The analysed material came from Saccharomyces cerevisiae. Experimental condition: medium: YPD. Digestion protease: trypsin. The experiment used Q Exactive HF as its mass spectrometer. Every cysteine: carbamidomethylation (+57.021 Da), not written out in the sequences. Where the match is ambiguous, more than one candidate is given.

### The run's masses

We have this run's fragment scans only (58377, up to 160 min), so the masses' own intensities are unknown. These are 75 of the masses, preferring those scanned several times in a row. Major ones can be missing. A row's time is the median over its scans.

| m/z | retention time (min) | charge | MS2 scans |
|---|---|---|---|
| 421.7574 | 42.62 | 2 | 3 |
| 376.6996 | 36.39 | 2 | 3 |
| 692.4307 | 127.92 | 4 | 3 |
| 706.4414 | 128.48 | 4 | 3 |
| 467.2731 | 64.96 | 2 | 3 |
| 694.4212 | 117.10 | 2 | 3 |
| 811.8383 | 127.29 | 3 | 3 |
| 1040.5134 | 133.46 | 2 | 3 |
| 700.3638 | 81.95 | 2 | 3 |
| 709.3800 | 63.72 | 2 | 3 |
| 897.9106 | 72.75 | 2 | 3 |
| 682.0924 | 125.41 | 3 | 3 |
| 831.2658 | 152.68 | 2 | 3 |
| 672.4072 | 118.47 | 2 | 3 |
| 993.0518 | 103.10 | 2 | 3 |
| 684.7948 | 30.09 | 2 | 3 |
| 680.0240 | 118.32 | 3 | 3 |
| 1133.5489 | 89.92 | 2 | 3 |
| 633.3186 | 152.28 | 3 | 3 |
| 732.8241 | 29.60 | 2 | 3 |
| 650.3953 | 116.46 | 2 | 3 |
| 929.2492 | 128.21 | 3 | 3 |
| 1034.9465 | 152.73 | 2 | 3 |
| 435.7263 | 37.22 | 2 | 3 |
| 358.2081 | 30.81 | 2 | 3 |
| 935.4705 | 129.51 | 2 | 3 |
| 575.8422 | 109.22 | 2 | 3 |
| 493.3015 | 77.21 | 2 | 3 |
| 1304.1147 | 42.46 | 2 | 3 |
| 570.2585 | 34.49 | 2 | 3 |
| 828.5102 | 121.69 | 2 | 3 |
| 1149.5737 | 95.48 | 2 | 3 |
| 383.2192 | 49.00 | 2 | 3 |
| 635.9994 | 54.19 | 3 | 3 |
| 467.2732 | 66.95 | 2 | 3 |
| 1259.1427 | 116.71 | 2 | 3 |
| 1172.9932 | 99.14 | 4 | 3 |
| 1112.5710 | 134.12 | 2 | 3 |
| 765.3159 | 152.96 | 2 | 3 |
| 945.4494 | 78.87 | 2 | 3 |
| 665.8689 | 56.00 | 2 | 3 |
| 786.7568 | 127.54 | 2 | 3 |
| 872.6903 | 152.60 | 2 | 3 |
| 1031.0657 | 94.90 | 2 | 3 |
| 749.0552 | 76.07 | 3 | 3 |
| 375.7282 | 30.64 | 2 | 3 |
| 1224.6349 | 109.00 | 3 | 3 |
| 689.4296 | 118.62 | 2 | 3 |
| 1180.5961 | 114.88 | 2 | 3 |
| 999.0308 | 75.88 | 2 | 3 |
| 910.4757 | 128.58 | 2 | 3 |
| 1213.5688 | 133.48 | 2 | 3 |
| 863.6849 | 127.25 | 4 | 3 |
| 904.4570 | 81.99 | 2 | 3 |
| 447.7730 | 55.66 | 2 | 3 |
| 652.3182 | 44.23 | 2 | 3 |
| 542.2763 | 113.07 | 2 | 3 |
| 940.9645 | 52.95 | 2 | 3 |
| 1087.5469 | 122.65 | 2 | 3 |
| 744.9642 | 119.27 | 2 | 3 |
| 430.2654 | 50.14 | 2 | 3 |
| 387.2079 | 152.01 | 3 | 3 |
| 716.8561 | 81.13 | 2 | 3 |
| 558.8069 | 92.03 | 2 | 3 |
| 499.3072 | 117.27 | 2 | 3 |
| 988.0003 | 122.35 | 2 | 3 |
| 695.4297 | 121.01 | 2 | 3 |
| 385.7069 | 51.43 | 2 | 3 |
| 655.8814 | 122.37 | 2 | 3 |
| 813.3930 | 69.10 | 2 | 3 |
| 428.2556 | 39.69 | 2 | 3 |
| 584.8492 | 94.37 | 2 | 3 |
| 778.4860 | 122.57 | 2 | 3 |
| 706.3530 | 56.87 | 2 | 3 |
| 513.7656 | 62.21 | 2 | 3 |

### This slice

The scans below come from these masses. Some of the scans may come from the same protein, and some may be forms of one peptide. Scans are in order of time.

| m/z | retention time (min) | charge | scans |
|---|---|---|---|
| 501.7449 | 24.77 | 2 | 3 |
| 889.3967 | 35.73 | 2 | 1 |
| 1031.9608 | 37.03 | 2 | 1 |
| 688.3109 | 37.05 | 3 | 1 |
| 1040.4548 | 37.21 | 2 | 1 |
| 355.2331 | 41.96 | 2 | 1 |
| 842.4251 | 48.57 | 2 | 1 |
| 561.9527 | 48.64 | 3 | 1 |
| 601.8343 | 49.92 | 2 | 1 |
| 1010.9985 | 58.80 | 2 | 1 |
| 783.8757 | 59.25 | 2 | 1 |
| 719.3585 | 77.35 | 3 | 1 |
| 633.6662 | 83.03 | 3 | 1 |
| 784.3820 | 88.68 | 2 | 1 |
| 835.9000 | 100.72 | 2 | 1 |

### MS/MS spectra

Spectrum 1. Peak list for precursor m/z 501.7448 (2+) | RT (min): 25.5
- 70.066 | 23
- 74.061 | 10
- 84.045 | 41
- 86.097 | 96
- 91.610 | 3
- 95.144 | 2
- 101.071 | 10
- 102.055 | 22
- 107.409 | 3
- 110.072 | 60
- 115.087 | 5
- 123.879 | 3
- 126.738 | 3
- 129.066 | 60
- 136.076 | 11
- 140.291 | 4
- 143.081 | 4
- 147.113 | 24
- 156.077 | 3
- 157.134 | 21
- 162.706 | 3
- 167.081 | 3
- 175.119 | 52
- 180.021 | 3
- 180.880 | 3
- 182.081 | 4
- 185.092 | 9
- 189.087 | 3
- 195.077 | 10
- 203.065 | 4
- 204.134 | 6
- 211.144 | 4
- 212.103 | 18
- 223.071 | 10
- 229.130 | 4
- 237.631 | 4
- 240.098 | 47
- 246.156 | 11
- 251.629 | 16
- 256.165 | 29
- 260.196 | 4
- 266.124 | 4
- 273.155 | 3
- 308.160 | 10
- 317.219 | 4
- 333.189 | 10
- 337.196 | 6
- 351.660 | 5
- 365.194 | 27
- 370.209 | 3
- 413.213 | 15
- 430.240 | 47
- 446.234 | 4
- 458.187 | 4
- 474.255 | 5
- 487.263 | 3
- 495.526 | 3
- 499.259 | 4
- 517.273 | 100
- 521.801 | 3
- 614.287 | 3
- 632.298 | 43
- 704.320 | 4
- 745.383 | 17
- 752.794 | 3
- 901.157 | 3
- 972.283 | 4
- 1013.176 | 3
Proposed peptide: EQLDSPSAR
Est. probability: 0.99
Fragment assignments: Imm-P 70.066; Imm-E-H2O 84.045; Imm-L/I 86.097; Imm-Q 101.071; a1 102.055; internal SP-H2O 167.081; y1 175.119; internal SP 185.092; internal DS 203.065; y2-NH3 229.130; b2-H2O 240.098; y2 246.156; y3 333.189; y4-NH3 413.213; y4 430.240; y5-H2O 499.259; y5 517.273; y6-H2O 614.287; y6 632.298; y7 745.383

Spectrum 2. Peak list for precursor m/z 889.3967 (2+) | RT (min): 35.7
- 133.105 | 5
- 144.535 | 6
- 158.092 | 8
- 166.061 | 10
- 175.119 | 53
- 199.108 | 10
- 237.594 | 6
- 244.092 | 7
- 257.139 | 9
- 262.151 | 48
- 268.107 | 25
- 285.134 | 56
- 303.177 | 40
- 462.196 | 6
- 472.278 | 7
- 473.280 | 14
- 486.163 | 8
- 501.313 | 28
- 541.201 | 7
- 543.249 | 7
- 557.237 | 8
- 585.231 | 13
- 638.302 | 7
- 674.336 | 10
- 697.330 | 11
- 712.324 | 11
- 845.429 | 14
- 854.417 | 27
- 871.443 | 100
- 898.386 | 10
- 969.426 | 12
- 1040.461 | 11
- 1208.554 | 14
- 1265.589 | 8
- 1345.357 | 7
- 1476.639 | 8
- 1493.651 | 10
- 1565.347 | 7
Proposed peptide: FHNNGPAAAGETFSDSR
Est. probability: 0.99
Fragment assignments: y1-NH3 158.092; y1 175.119; a2 257.139; y2 262.151; b2 285.134; y6 712.324; y8 898.386; y9 969.426; y10 1040.461; y12 1208.554; y15-NH3 1476.639; y15 1493.651

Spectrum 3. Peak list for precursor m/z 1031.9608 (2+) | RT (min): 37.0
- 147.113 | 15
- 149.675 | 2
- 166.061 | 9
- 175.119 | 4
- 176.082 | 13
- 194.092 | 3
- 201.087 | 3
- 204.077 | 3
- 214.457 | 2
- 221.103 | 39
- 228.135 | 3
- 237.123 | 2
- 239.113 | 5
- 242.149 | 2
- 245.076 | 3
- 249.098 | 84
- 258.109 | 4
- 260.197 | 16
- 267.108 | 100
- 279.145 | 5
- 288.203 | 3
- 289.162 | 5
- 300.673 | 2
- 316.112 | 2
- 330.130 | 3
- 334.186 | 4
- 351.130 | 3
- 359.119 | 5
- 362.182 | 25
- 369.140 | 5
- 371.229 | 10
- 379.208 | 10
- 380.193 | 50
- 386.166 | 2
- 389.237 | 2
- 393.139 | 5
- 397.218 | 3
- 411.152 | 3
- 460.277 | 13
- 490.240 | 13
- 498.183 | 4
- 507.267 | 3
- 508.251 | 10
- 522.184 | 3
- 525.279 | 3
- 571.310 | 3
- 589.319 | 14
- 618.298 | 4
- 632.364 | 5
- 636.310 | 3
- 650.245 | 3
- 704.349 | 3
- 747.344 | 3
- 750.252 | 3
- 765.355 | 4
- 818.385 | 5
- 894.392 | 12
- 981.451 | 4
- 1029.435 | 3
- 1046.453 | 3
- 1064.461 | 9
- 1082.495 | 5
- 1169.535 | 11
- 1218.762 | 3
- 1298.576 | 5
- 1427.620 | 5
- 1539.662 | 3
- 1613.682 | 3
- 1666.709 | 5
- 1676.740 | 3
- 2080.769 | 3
Proposed peptide: EHIQQEESTYNDEAEIK
Est. probability: 0.99
Fragment assignments: y1 147.113; internal EA 201.087; a2 239.113; internal IQ 242.149; internal DE 245.076; b2-H2O 249.098; internal QE 258.109; y2 260.197; b2 267.108; internal DEA 316.112; internal EAE 330.130; internal NDE 359.119; b3-H2O 362.182; y3-H2O 371.229; internal HIQ 379.208; b3 380.193; internal QQE 386.166; y3 389.237; internal YND 393.139; y4 460.277; b4-H2O 490.240; internal HIQQ 507.267; b4 508.251; internal YNDE 522.184; y5-H2O 571.310; y5 589.319; b5-H2O 618.298; b5 636.310; y6 704.349; b6-H2O 747.344; b6 765.355; y7 818.385; b7 894.392; y8 981.451; b9-H2O 1064.461; y10 1169.535; y11 1298.576; y12 1427.620; y14-NH3 1666.709

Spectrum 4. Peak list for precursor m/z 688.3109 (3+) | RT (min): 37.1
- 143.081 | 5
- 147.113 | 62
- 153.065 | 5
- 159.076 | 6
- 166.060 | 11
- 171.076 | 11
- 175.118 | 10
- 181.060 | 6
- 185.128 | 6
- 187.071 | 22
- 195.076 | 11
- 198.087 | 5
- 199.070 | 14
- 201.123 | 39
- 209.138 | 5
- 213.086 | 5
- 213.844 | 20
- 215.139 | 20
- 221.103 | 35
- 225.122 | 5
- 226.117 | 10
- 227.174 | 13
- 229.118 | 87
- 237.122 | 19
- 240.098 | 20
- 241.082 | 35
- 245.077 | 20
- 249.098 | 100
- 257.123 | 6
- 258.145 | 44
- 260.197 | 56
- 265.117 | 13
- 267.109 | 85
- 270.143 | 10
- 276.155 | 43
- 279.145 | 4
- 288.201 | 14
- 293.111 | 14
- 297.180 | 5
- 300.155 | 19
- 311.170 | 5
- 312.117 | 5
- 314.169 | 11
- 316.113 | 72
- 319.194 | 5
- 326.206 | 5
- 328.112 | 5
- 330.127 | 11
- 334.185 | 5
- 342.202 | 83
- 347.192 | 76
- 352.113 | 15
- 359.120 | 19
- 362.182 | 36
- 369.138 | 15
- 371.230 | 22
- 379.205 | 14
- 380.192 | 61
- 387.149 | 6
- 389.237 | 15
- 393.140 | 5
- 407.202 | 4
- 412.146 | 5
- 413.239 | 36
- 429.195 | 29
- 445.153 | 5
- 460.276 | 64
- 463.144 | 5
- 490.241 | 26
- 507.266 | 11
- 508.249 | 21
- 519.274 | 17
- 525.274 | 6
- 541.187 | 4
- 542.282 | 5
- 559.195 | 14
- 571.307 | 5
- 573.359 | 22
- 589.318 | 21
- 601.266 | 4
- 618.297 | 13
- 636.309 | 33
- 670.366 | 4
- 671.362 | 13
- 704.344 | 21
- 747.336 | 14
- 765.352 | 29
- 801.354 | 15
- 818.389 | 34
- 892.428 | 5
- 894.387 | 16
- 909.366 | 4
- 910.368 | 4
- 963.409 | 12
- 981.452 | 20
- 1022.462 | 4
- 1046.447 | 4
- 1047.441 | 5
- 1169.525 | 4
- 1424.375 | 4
The same neutral mass as scan 3, in a different charge state and at about the same time. The peaks in common include that scan's y2, y3, y4, y5, y6, y7, y8 and y10.
Proposed peptide: EHIQQEESTYNDEAEIK
Est. probability: 0.99
Fragment assignments: y1 147.113; b2-H2O 249.098; y2 260.197; b2 267.109; internal EAE-H2O 312.117; internal AEI 314.169; internal DEA 316.113; internal EAE 330.127; internal NDE 359.120; b3-H2O 362.182; internal QEE-H2O 369.138; y3-H2O 371.230; b3 380.192; internal QEE 387.149; y3 389.237; internal YND 393.140; internal DEAE 445.153; y4 460.276; b4-H2O 490.241; internal HIQQ 507.266; b4 508.249; y5-H2O 571.307; y5 589.318; b5-H2O 618.297; b5 636.309; y6 704.344; b6-H2O 747.336; b6 765.352; y7-NH3 801.354; y7 818.389; b7 894.387; b8-H2O 963.409; y8 981.452; y10 1169.525

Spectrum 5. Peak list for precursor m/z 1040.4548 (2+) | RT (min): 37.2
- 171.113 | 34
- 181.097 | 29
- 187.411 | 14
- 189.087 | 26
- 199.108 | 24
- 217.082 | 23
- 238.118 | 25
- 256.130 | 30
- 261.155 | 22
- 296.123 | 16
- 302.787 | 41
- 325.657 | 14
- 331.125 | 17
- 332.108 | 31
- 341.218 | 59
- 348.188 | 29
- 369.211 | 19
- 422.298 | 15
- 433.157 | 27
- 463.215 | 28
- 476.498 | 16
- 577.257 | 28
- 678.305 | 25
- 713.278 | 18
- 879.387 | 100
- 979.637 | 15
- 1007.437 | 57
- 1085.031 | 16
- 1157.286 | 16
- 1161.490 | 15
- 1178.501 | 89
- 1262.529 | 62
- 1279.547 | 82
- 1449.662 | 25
Proposed peptide: TSEDPTGLTGNGASNTNDSNK
Est. probability: 0.99
Fragment assignments: internal GL 171.113; internal PT-H2O 181.097; b2 189.087; internal PT 199.108; internal SE 217.082; internal PTG-H2O 238.118; internal PTG 256.130; y2 261.155; internal TND 331.125; internal SED 332.108; y3 348.188; internal PTGL 369.211; b4 433.157; y4 463.215; y5 577.257; y6 678.305; y8 879.387; y10 1007.437; y12 1178.501; y13-NH3 1262.529; y13 1279.547; y15 1449.662

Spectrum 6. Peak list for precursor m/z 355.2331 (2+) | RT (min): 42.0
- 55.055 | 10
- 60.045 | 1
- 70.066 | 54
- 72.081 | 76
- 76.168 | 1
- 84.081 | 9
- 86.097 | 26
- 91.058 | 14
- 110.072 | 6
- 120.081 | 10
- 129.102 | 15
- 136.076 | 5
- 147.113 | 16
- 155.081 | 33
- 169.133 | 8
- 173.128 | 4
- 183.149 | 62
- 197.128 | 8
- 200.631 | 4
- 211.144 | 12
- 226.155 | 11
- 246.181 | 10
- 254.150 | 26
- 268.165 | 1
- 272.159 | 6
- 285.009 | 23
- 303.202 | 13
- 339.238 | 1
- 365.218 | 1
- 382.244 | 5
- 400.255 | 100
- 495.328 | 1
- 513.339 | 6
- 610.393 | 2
Proposed peptide: VPIPGVK
Est. probability: 0.99
Fragment assignments: Imm-P 70.066; Imm-V 72.081; Imm-K-NH3 84.081; Imm-L/I 86.097; y1-H2O 129.102; y1 147.113; internal PG 155.081; a2 169.133; internal PI-CO 183.149; b2 197.128; y4²⁺ 200.631; internal PI 211.144; y2 246.181; internal PGV 254.150; internal IPG 268.165; y3 303.202; internal PIPG 365.218; y4-H2O 382.244; y4 400.255; y5 513.339; y6 610.393

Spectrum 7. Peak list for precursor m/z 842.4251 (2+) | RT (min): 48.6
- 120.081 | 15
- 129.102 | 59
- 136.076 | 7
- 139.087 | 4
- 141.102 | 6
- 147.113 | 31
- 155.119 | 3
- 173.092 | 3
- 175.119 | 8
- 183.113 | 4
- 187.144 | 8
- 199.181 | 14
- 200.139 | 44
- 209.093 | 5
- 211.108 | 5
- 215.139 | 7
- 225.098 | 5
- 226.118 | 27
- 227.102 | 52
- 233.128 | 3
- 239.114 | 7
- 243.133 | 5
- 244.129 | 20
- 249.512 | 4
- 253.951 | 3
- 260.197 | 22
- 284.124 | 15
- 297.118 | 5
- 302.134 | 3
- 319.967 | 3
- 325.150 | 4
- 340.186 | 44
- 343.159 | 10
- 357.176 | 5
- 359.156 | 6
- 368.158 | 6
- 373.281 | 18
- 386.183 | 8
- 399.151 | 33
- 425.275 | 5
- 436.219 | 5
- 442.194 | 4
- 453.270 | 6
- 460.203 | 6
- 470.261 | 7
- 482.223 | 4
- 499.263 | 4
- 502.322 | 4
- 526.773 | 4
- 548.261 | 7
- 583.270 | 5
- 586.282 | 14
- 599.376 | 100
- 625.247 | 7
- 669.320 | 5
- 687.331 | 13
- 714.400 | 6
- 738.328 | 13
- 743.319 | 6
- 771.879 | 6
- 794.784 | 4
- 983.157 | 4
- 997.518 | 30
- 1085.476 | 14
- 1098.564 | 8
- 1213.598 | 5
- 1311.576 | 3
Proposed peptide: NLDKDTPADDPELLK
Est. probability: 0.99
Fragment assignments: y1-H2O 129.102; y1 147.113; a2 200.139; internal PE-H2O 209.093; b2-NH3 211.108; internal EL-CO 215.139; internal PE 227.102; internal EL 243.133; internal DK 244.129; y2 260.197; internal PAD 284.124; b3-H2O 325.150; internal PEL 340.186; b3 343.159; internal DKD 359.156; y3 373.281; internal PADD 399.151; internal PELL 453.270; internal DKDT 460.203; y9²⁺ 499.263; y4 502.322; b5 586.282; y5 599.376; internal PADDPE 625.247; b6-H2O 669.320; b6 687.331; y6 714.400; y9 997.518; b10 1085.476; y10 1098.564; y11 1213.598; b12 1311.576

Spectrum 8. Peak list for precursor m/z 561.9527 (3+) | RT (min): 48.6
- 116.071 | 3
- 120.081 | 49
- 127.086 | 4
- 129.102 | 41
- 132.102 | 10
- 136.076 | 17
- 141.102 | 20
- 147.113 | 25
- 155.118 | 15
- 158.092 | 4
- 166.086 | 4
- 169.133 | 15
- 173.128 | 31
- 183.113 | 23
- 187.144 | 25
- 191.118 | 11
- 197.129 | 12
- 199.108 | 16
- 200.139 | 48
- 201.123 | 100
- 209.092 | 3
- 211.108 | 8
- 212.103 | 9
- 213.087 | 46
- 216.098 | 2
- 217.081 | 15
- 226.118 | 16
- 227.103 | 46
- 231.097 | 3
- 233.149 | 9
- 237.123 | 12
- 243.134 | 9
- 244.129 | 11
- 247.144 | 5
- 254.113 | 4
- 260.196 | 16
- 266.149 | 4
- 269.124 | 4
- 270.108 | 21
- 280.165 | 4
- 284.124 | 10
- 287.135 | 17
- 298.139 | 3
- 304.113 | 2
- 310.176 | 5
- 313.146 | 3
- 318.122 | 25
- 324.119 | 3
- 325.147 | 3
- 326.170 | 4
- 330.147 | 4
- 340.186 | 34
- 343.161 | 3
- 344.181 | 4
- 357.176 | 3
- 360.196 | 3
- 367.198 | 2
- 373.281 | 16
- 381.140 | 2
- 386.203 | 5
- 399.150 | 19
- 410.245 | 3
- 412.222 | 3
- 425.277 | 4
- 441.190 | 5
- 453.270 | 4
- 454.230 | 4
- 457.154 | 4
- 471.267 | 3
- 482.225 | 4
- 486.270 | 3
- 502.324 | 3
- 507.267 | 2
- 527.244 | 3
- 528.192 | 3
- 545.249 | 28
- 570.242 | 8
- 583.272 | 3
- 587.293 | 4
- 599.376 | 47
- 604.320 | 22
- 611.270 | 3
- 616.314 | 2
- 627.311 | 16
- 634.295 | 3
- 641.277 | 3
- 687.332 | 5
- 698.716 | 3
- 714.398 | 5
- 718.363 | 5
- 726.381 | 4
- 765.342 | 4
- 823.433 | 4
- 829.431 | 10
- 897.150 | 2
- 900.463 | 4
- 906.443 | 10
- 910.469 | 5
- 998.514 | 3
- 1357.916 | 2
Same neutral mass as scan 7, at another charge and at about the same time. Shared peaks include scan 7's b3, b6, y1, y2, y3, y4, y5 and y6.
Proposed peptide: NLDKDTPADDPELLK
Est. probability: 0.99
Fragment assignments: y1-H2O 129.102; y1 147.113; y3²⁺ 187.144; a2 200.139; b2-NH3 211.108; y2 260.196; b3-H2O 325.147; b3 343.161; y3 373.281; b4-NH3 454.230; y4 502.324; y5 599.376; b6 687.332; y6 714.398; y7 829.431; y8 900.463

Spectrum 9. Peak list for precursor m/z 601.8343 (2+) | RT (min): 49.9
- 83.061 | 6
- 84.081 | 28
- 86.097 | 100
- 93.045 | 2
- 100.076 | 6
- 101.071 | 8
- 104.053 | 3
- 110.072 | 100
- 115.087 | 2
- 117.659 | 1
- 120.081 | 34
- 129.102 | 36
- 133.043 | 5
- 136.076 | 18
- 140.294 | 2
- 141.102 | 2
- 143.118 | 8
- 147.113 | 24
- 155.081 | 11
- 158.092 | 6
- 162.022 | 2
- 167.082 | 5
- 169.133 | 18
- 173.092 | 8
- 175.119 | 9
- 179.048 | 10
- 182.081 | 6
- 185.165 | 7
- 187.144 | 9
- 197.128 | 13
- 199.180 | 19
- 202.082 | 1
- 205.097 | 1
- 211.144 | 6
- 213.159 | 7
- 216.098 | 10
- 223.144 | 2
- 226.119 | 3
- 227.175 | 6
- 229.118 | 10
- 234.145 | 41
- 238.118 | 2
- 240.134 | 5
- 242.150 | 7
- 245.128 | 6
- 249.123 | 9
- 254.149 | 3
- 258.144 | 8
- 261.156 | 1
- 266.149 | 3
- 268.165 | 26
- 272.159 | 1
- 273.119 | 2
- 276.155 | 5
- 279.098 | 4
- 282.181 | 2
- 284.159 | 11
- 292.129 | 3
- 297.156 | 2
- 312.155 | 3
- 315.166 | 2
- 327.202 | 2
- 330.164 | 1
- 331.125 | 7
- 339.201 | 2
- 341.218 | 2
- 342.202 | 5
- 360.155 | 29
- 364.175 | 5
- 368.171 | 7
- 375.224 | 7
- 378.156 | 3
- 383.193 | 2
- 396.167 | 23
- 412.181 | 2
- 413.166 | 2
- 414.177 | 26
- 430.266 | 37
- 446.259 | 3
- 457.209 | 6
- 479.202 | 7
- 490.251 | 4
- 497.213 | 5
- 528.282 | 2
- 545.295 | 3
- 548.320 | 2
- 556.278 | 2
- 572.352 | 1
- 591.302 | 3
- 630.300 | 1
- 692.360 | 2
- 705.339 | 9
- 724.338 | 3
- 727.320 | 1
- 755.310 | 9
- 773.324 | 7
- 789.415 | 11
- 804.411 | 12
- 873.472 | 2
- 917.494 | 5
Proposed peptide: ATLIVNTDVEK
Est. probability: 0.99
Fragment assignments: Imm-K-NH3 84.081; Imm-L/I 86.097; y1-H2O 129.102; y1 147.113; b2-H2O 155.081; b2 173.092; y2-H2O 258.144; b3-H2O 268.165; y2 276.155; internal VNT-H2O 297.156; internal VNT 315.166; internal IVN 327.202; internal NTD 331.125; y3 375.224; y4 490.251; y5 591.302; y6 705.339; y7 804.411; y8 917.494

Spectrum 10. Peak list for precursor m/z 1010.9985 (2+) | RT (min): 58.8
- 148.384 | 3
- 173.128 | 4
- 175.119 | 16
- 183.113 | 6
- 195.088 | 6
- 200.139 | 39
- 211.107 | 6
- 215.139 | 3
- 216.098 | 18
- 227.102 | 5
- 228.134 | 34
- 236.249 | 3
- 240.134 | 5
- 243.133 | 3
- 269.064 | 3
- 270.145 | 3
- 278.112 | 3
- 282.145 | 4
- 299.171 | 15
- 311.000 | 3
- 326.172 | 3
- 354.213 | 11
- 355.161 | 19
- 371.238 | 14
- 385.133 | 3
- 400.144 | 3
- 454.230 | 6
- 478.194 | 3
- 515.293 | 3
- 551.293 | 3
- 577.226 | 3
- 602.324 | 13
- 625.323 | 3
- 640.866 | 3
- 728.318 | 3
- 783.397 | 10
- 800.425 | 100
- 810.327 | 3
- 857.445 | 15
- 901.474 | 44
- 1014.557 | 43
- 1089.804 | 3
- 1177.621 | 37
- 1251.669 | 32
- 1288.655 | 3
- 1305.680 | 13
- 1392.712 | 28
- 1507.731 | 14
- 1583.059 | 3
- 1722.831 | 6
Proposed peptide: NLANTDSQYLTPTSGSPVR
Est. probability: 0.99
Fragment assignments: y1 175.119; a2 200.139; b2-NH3 211.107; internal LT 215.139; internal NT 216.098; b2 228.134; b3-NH3 282.145; b3 299.171; y3-NH3 354.213; y3 371.238; y5 515.293; y6 602.324; y8-NH3 783.397; y8 800.425; y9 901.474; y10 1014.557; y11 1177.621; y12-NH3 1288.655; y12 1305.680; y13 1392.712; y14 1507.731; y16 1722.831

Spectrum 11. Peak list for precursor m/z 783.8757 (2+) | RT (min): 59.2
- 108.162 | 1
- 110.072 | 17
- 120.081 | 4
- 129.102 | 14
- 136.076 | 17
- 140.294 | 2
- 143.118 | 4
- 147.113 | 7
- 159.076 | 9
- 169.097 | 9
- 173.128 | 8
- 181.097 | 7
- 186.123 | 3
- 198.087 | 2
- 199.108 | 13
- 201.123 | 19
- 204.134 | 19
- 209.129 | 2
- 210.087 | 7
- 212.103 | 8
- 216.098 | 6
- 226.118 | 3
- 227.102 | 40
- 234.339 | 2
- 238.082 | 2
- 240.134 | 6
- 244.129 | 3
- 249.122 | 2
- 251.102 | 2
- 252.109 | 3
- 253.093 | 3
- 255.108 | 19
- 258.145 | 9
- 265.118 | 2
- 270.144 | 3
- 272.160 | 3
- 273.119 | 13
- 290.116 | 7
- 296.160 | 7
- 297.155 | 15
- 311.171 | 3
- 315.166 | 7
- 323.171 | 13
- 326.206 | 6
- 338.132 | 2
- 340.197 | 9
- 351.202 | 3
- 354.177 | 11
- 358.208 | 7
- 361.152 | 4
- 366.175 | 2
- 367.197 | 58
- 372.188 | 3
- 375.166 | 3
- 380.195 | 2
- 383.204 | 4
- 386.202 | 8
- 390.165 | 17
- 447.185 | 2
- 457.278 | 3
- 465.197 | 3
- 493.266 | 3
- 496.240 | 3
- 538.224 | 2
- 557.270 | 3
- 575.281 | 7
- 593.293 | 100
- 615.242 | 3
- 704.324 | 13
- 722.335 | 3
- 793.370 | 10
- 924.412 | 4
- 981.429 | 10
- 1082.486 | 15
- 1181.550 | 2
Proposed peptide: GGISAVTGMAEPEYGK
Est. probability: 0.99
Fragment assignments: y1-H2O 129.102; Imm-Y 136.076; y1 147.113; internal SA 159.076; internal IS-CO 173.128; y2-H2O 186.123; internal EP-CO 199.108; internal IS 201.123; y2 204.134; internal EP 227.102; internal GIS-H2O 240.134; internal GIS 258.145; internal ISA 272.160; internal TGM 290.116; b4-H2O 297.155; b4 315.166; a5 358.208; internal TGMA 361.152; y3 367.197; b5 386.202; internal PEY 390.165; internal PEYG 447.185; y4 496.240; y5-H2O 575.281; y5 593.293; y6-H2O 704.324; y6 722.335; y7 793.370; y8 924.412; y9 981.429; y10 1082.486; y11 1181.550

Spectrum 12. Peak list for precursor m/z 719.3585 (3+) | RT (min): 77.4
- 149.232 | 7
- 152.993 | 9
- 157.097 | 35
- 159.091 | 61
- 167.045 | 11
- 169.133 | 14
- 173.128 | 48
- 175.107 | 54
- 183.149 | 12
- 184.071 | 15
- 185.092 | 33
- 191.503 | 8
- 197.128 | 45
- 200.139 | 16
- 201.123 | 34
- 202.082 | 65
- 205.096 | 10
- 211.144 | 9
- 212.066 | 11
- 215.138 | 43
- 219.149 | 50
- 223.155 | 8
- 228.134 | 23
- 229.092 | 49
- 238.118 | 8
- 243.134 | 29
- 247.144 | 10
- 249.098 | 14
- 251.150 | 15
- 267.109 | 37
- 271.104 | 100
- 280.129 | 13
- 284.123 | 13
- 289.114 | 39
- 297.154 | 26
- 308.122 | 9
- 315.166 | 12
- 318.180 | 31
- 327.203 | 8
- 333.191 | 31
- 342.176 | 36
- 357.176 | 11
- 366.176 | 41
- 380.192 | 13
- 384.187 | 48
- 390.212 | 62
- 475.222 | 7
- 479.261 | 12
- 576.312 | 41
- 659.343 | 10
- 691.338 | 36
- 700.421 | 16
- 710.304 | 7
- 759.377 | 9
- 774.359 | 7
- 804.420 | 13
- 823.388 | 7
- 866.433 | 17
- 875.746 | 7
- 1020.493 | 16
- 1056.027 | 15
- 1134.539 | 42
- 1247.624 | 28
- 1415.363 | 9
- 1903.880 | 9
Proposed peptide: TTNNLVEHLNSEIDSVGWK
Est. probability: 0.90
Fragment assignments: Imm-W 159.091; a2 175.107; b2-H2O 185.092; internal LNS-H2O 297.154; internal LNS 315.166; internal NLV 327.203; y2 333.191; internal NNL 342.176; internal VEH 366.176; internal EHL 380.192; y3 390.212; internal LVEH 479.261; y5 576.312; y6 691.338; y7 804.420; y9 1020.493; y10 1134.539; y11 1247.624

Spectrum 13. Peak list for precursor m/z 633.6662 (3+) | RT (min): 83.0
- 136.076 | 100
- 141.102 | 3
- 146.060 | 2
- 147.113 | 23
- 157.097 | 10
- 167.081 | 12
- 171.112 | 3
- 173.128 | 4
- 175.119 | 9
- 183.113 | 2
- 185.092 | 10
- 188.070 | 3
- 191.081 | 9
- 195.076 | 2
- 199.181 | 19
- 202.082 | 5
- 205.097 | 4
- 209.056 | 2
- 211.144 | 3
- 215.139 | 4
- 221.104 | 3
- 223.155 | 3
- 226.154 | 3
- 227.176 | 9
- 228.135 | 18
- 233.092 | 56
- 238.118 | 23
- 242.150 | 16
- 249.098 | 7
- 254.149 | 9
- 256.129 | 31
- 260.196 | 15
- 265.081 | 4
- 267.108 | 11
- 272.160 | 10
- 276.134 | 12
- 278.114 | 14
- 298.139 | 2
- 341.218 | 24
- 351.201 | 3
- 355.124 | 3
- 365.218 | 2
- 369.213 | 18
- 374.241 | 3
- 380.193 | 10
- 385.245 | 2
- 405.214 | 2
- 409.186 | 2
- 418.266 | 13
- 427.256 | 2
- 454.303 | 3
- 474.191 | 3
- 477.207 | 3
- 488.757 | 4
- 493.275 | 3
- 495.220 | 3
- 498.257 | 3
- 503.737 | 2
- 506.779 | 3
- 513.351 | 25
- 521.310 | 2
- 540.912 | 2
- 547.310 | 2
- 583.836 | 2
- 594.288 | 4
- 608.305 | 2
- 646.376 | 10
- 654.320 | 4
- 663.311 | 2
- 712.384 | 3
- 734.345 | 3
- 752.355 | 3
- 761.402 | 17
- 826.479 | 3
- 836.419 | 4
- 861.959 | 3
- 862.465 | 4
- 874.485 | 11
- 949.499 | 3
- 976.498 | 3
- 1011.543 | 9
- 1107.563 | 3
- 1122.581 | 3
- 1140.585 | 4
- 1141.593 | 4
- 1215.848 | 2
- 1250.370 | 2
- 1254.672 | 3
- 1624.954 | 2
Proposed peptide: YNPSALIEHLDVESALK
Est. probability: 0.99
Fragment assignments: Imm-Y 136.076; y1 147.113; internal PSA-H2O 238.118; internal SAL-H2O 254.149; internal PSA 256.129; y2 260.196; internal SAL 272.160; b2 278.114; internal PSAL 369.213; internal IEH 380.193; internal SALI 385.245; y4 418.266; internal ALIE 427.256; internal LIEH 493.275; internal EHLD 495.220; y5 547.310; y6 646.376; y7 761.402; y8 874.485; y9 1011.543; y10-H2O 1122.581; y10 1140.585; y10 M+1 1141.593

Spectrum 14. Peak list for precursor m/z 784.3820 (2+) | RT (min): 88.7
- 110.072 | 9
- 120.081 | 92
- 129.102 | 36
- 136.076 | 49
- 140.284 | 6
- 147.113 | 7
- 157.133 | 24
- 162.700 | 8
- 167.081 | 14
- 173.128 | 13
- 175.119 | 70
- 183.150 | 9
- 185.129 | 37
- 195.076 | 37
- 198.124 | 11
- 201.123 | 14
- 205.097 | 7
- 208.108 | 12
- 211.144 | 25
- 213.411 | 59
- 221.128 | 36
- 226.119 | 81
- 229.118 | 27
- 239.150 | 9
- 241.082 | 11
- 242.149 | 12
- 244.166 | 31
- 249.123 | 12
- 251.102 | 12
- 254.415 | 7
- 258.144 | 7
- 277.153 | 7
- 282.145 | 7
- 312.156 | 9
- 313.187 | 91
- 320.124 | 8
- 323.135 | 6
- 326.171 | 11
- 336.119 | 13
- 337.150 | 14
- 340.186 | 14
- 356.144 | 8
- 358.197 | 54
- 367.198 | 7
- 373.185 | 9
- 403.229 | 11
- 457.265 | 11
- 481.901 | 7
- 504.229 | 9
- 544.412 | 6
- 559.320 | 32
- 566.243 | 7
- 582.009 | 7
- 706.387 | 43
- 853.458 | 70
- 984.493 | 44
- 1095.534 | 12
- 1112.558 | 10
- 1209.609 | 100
Proposed peptide: ETQPQMFFGVLDR
Est. probability: 0.99
Fragment assignments: Imm-F 120.081; y1 175.119; y3 403.229; internal PQMF 504.229; y5 559.320; y6 706.387; y7 853.458; y8 984.493; y9-NH3 1095.534; y9 1112.558; y10 1209.609

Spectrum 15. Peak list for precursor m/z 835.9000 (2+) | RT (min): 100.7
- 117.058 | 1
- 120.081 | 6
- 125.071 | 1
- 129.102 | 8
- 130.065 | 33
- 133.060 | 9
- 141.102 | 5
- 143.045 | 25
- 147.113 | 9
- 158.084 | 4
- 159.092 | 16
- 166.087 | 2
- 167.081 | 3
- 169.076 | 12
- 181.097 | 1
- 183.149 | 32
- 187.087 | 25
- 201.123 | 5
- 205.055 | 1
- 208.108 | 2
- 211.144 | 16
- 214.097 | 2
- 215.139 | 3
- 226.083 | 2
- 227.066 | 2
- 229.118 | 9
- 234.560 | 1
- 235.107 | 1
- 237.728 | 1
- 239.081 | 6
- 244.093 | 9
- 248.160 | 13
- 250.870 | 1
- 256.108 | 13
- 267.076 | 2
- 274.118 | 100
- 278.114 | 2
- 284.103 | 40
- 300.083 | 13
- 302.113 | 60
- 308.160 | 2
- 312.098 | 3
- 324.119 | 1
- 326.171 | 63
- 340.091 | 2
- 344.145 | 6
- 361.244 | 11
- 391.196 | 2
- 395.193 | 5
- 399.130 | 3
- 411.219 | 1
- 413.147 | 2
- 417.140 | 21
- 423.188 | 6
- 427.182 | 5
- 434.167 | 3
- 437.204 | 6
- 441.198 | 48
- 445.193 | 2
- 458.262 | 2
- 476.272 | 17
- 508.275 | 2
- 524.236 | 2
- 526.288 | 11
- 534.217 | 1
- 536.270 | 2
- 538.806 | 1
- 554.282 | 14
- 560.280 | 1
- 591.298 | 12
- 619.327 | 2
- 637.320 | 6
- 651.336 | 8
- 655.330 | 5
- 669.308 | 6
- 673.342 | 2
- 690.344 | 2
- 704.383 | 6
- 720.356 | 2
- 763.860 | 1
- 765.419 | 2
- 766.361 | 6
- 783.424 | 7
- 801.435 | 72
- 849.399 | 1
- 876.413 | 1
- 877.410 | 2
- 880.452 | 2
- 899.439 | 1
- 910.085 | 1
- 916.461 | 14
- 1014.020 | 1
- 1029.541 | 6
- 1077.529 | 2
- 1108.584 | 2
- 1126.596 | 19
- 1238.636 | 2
Proposed peptide: DWDQPIDPLDDLTK
Est. probability: 0.99
Fragment assignments: y1-H2O 129.102; y1 147.113; Imm-W 159.092; internal PI-CO 183.149; internal ID-CO 201.123; internal PI 211.144; internal LT 215.139; internal ID 229.118; internal DQ 244.093; y2 248.160; a2 274.118; b2-H2O 284.103; b2 302.113; internal PID 326.171; internal LDD 344.145; y3 361.244; b3-H2O 399.130; b3 417.140; internal DPLD 441.198; internal DDLT 445.193; y4-H2O 458.262; y4 476.272; internal PLDDL 554.282; y5 591.298; internal PIDPLD 651.336; internal PLDDLT 655.330; y6 704.383; y7-H2O 783.424; y7 801.435; y8-NH3 899.439; y8 916.461; y9 1029.541; y10-H2O 1108.584; y10 1126.596

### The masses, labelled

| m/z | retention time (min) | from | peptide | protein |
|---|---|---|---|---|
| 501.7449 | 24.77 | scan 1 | EQLDSPSAR | RPA190 |
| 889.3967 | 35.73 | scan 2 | FHNNGPAAAGETFSDSR | NUP170 |
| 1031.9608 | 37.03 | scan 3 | EHIQQEESTYNDEAEIK | NOP9 |
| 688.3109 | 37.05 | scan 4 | EHIQQEESTYNDEAEIK | NOP9 |
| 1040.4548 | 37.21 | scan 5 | TSEDPTGLTGNGASNTNDSNK | DAP1 |
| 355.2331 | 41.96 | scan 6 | VPIPGVK | RPA190 |
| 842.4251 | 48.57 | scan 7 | NLDKDTPADDPELLK | RPA190 |
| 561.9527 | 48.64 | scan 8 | NLDKDTPADDPELLK | RPA190 |
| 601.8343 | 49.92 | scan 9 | ATLIVNTDVEK | SRP21 |
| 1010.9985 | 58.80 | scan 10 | NLANTDSQYLTPTSGSPVR | RPA190 |
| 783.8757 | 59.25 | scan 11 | GGISAVTGMAEPEYGK | SVF1 |
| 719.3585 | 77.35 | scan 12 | TTNNLVEHLNSEIDSVGWK | SVF1 |
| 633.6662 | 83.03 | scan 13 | YNPSALIEHLDVESALK | RPA190 |
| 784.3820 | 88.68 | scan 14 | ETQPQMFFGVLDR | NOP9 |
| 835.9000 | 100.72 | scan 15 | DWDQPIDPLDDLTK | DAP1 |

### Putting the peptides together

- Scans 1, 6, 7, 8, 10 and 13: 5 peptides of DNA-directed RNA polymerase I subunit RPA190 (RPA190, P10964). These scans cover residues 451-457, 649-667, 863-877, 1080-1096 and 1632-1640 of its 1664 residues.
- Scans 3, 4 and 14: 2 peptides of Nucleolar protein 9 (NOP9, P47077). These scans cover residues 29-58 of its 666 residues.
- Scans 5 and 15: 2 peptides of Damage response protein 1 (DAP1, Q12091). These scans cover residues 14-34 and 108-121 of its 152 residues.
- Scans 11 and 12: 2 peptides of Ceramide-binding protein SVF1 (SVF1, Q05515). These scans cover residues 7-22 and 322-340 of its 481 residues.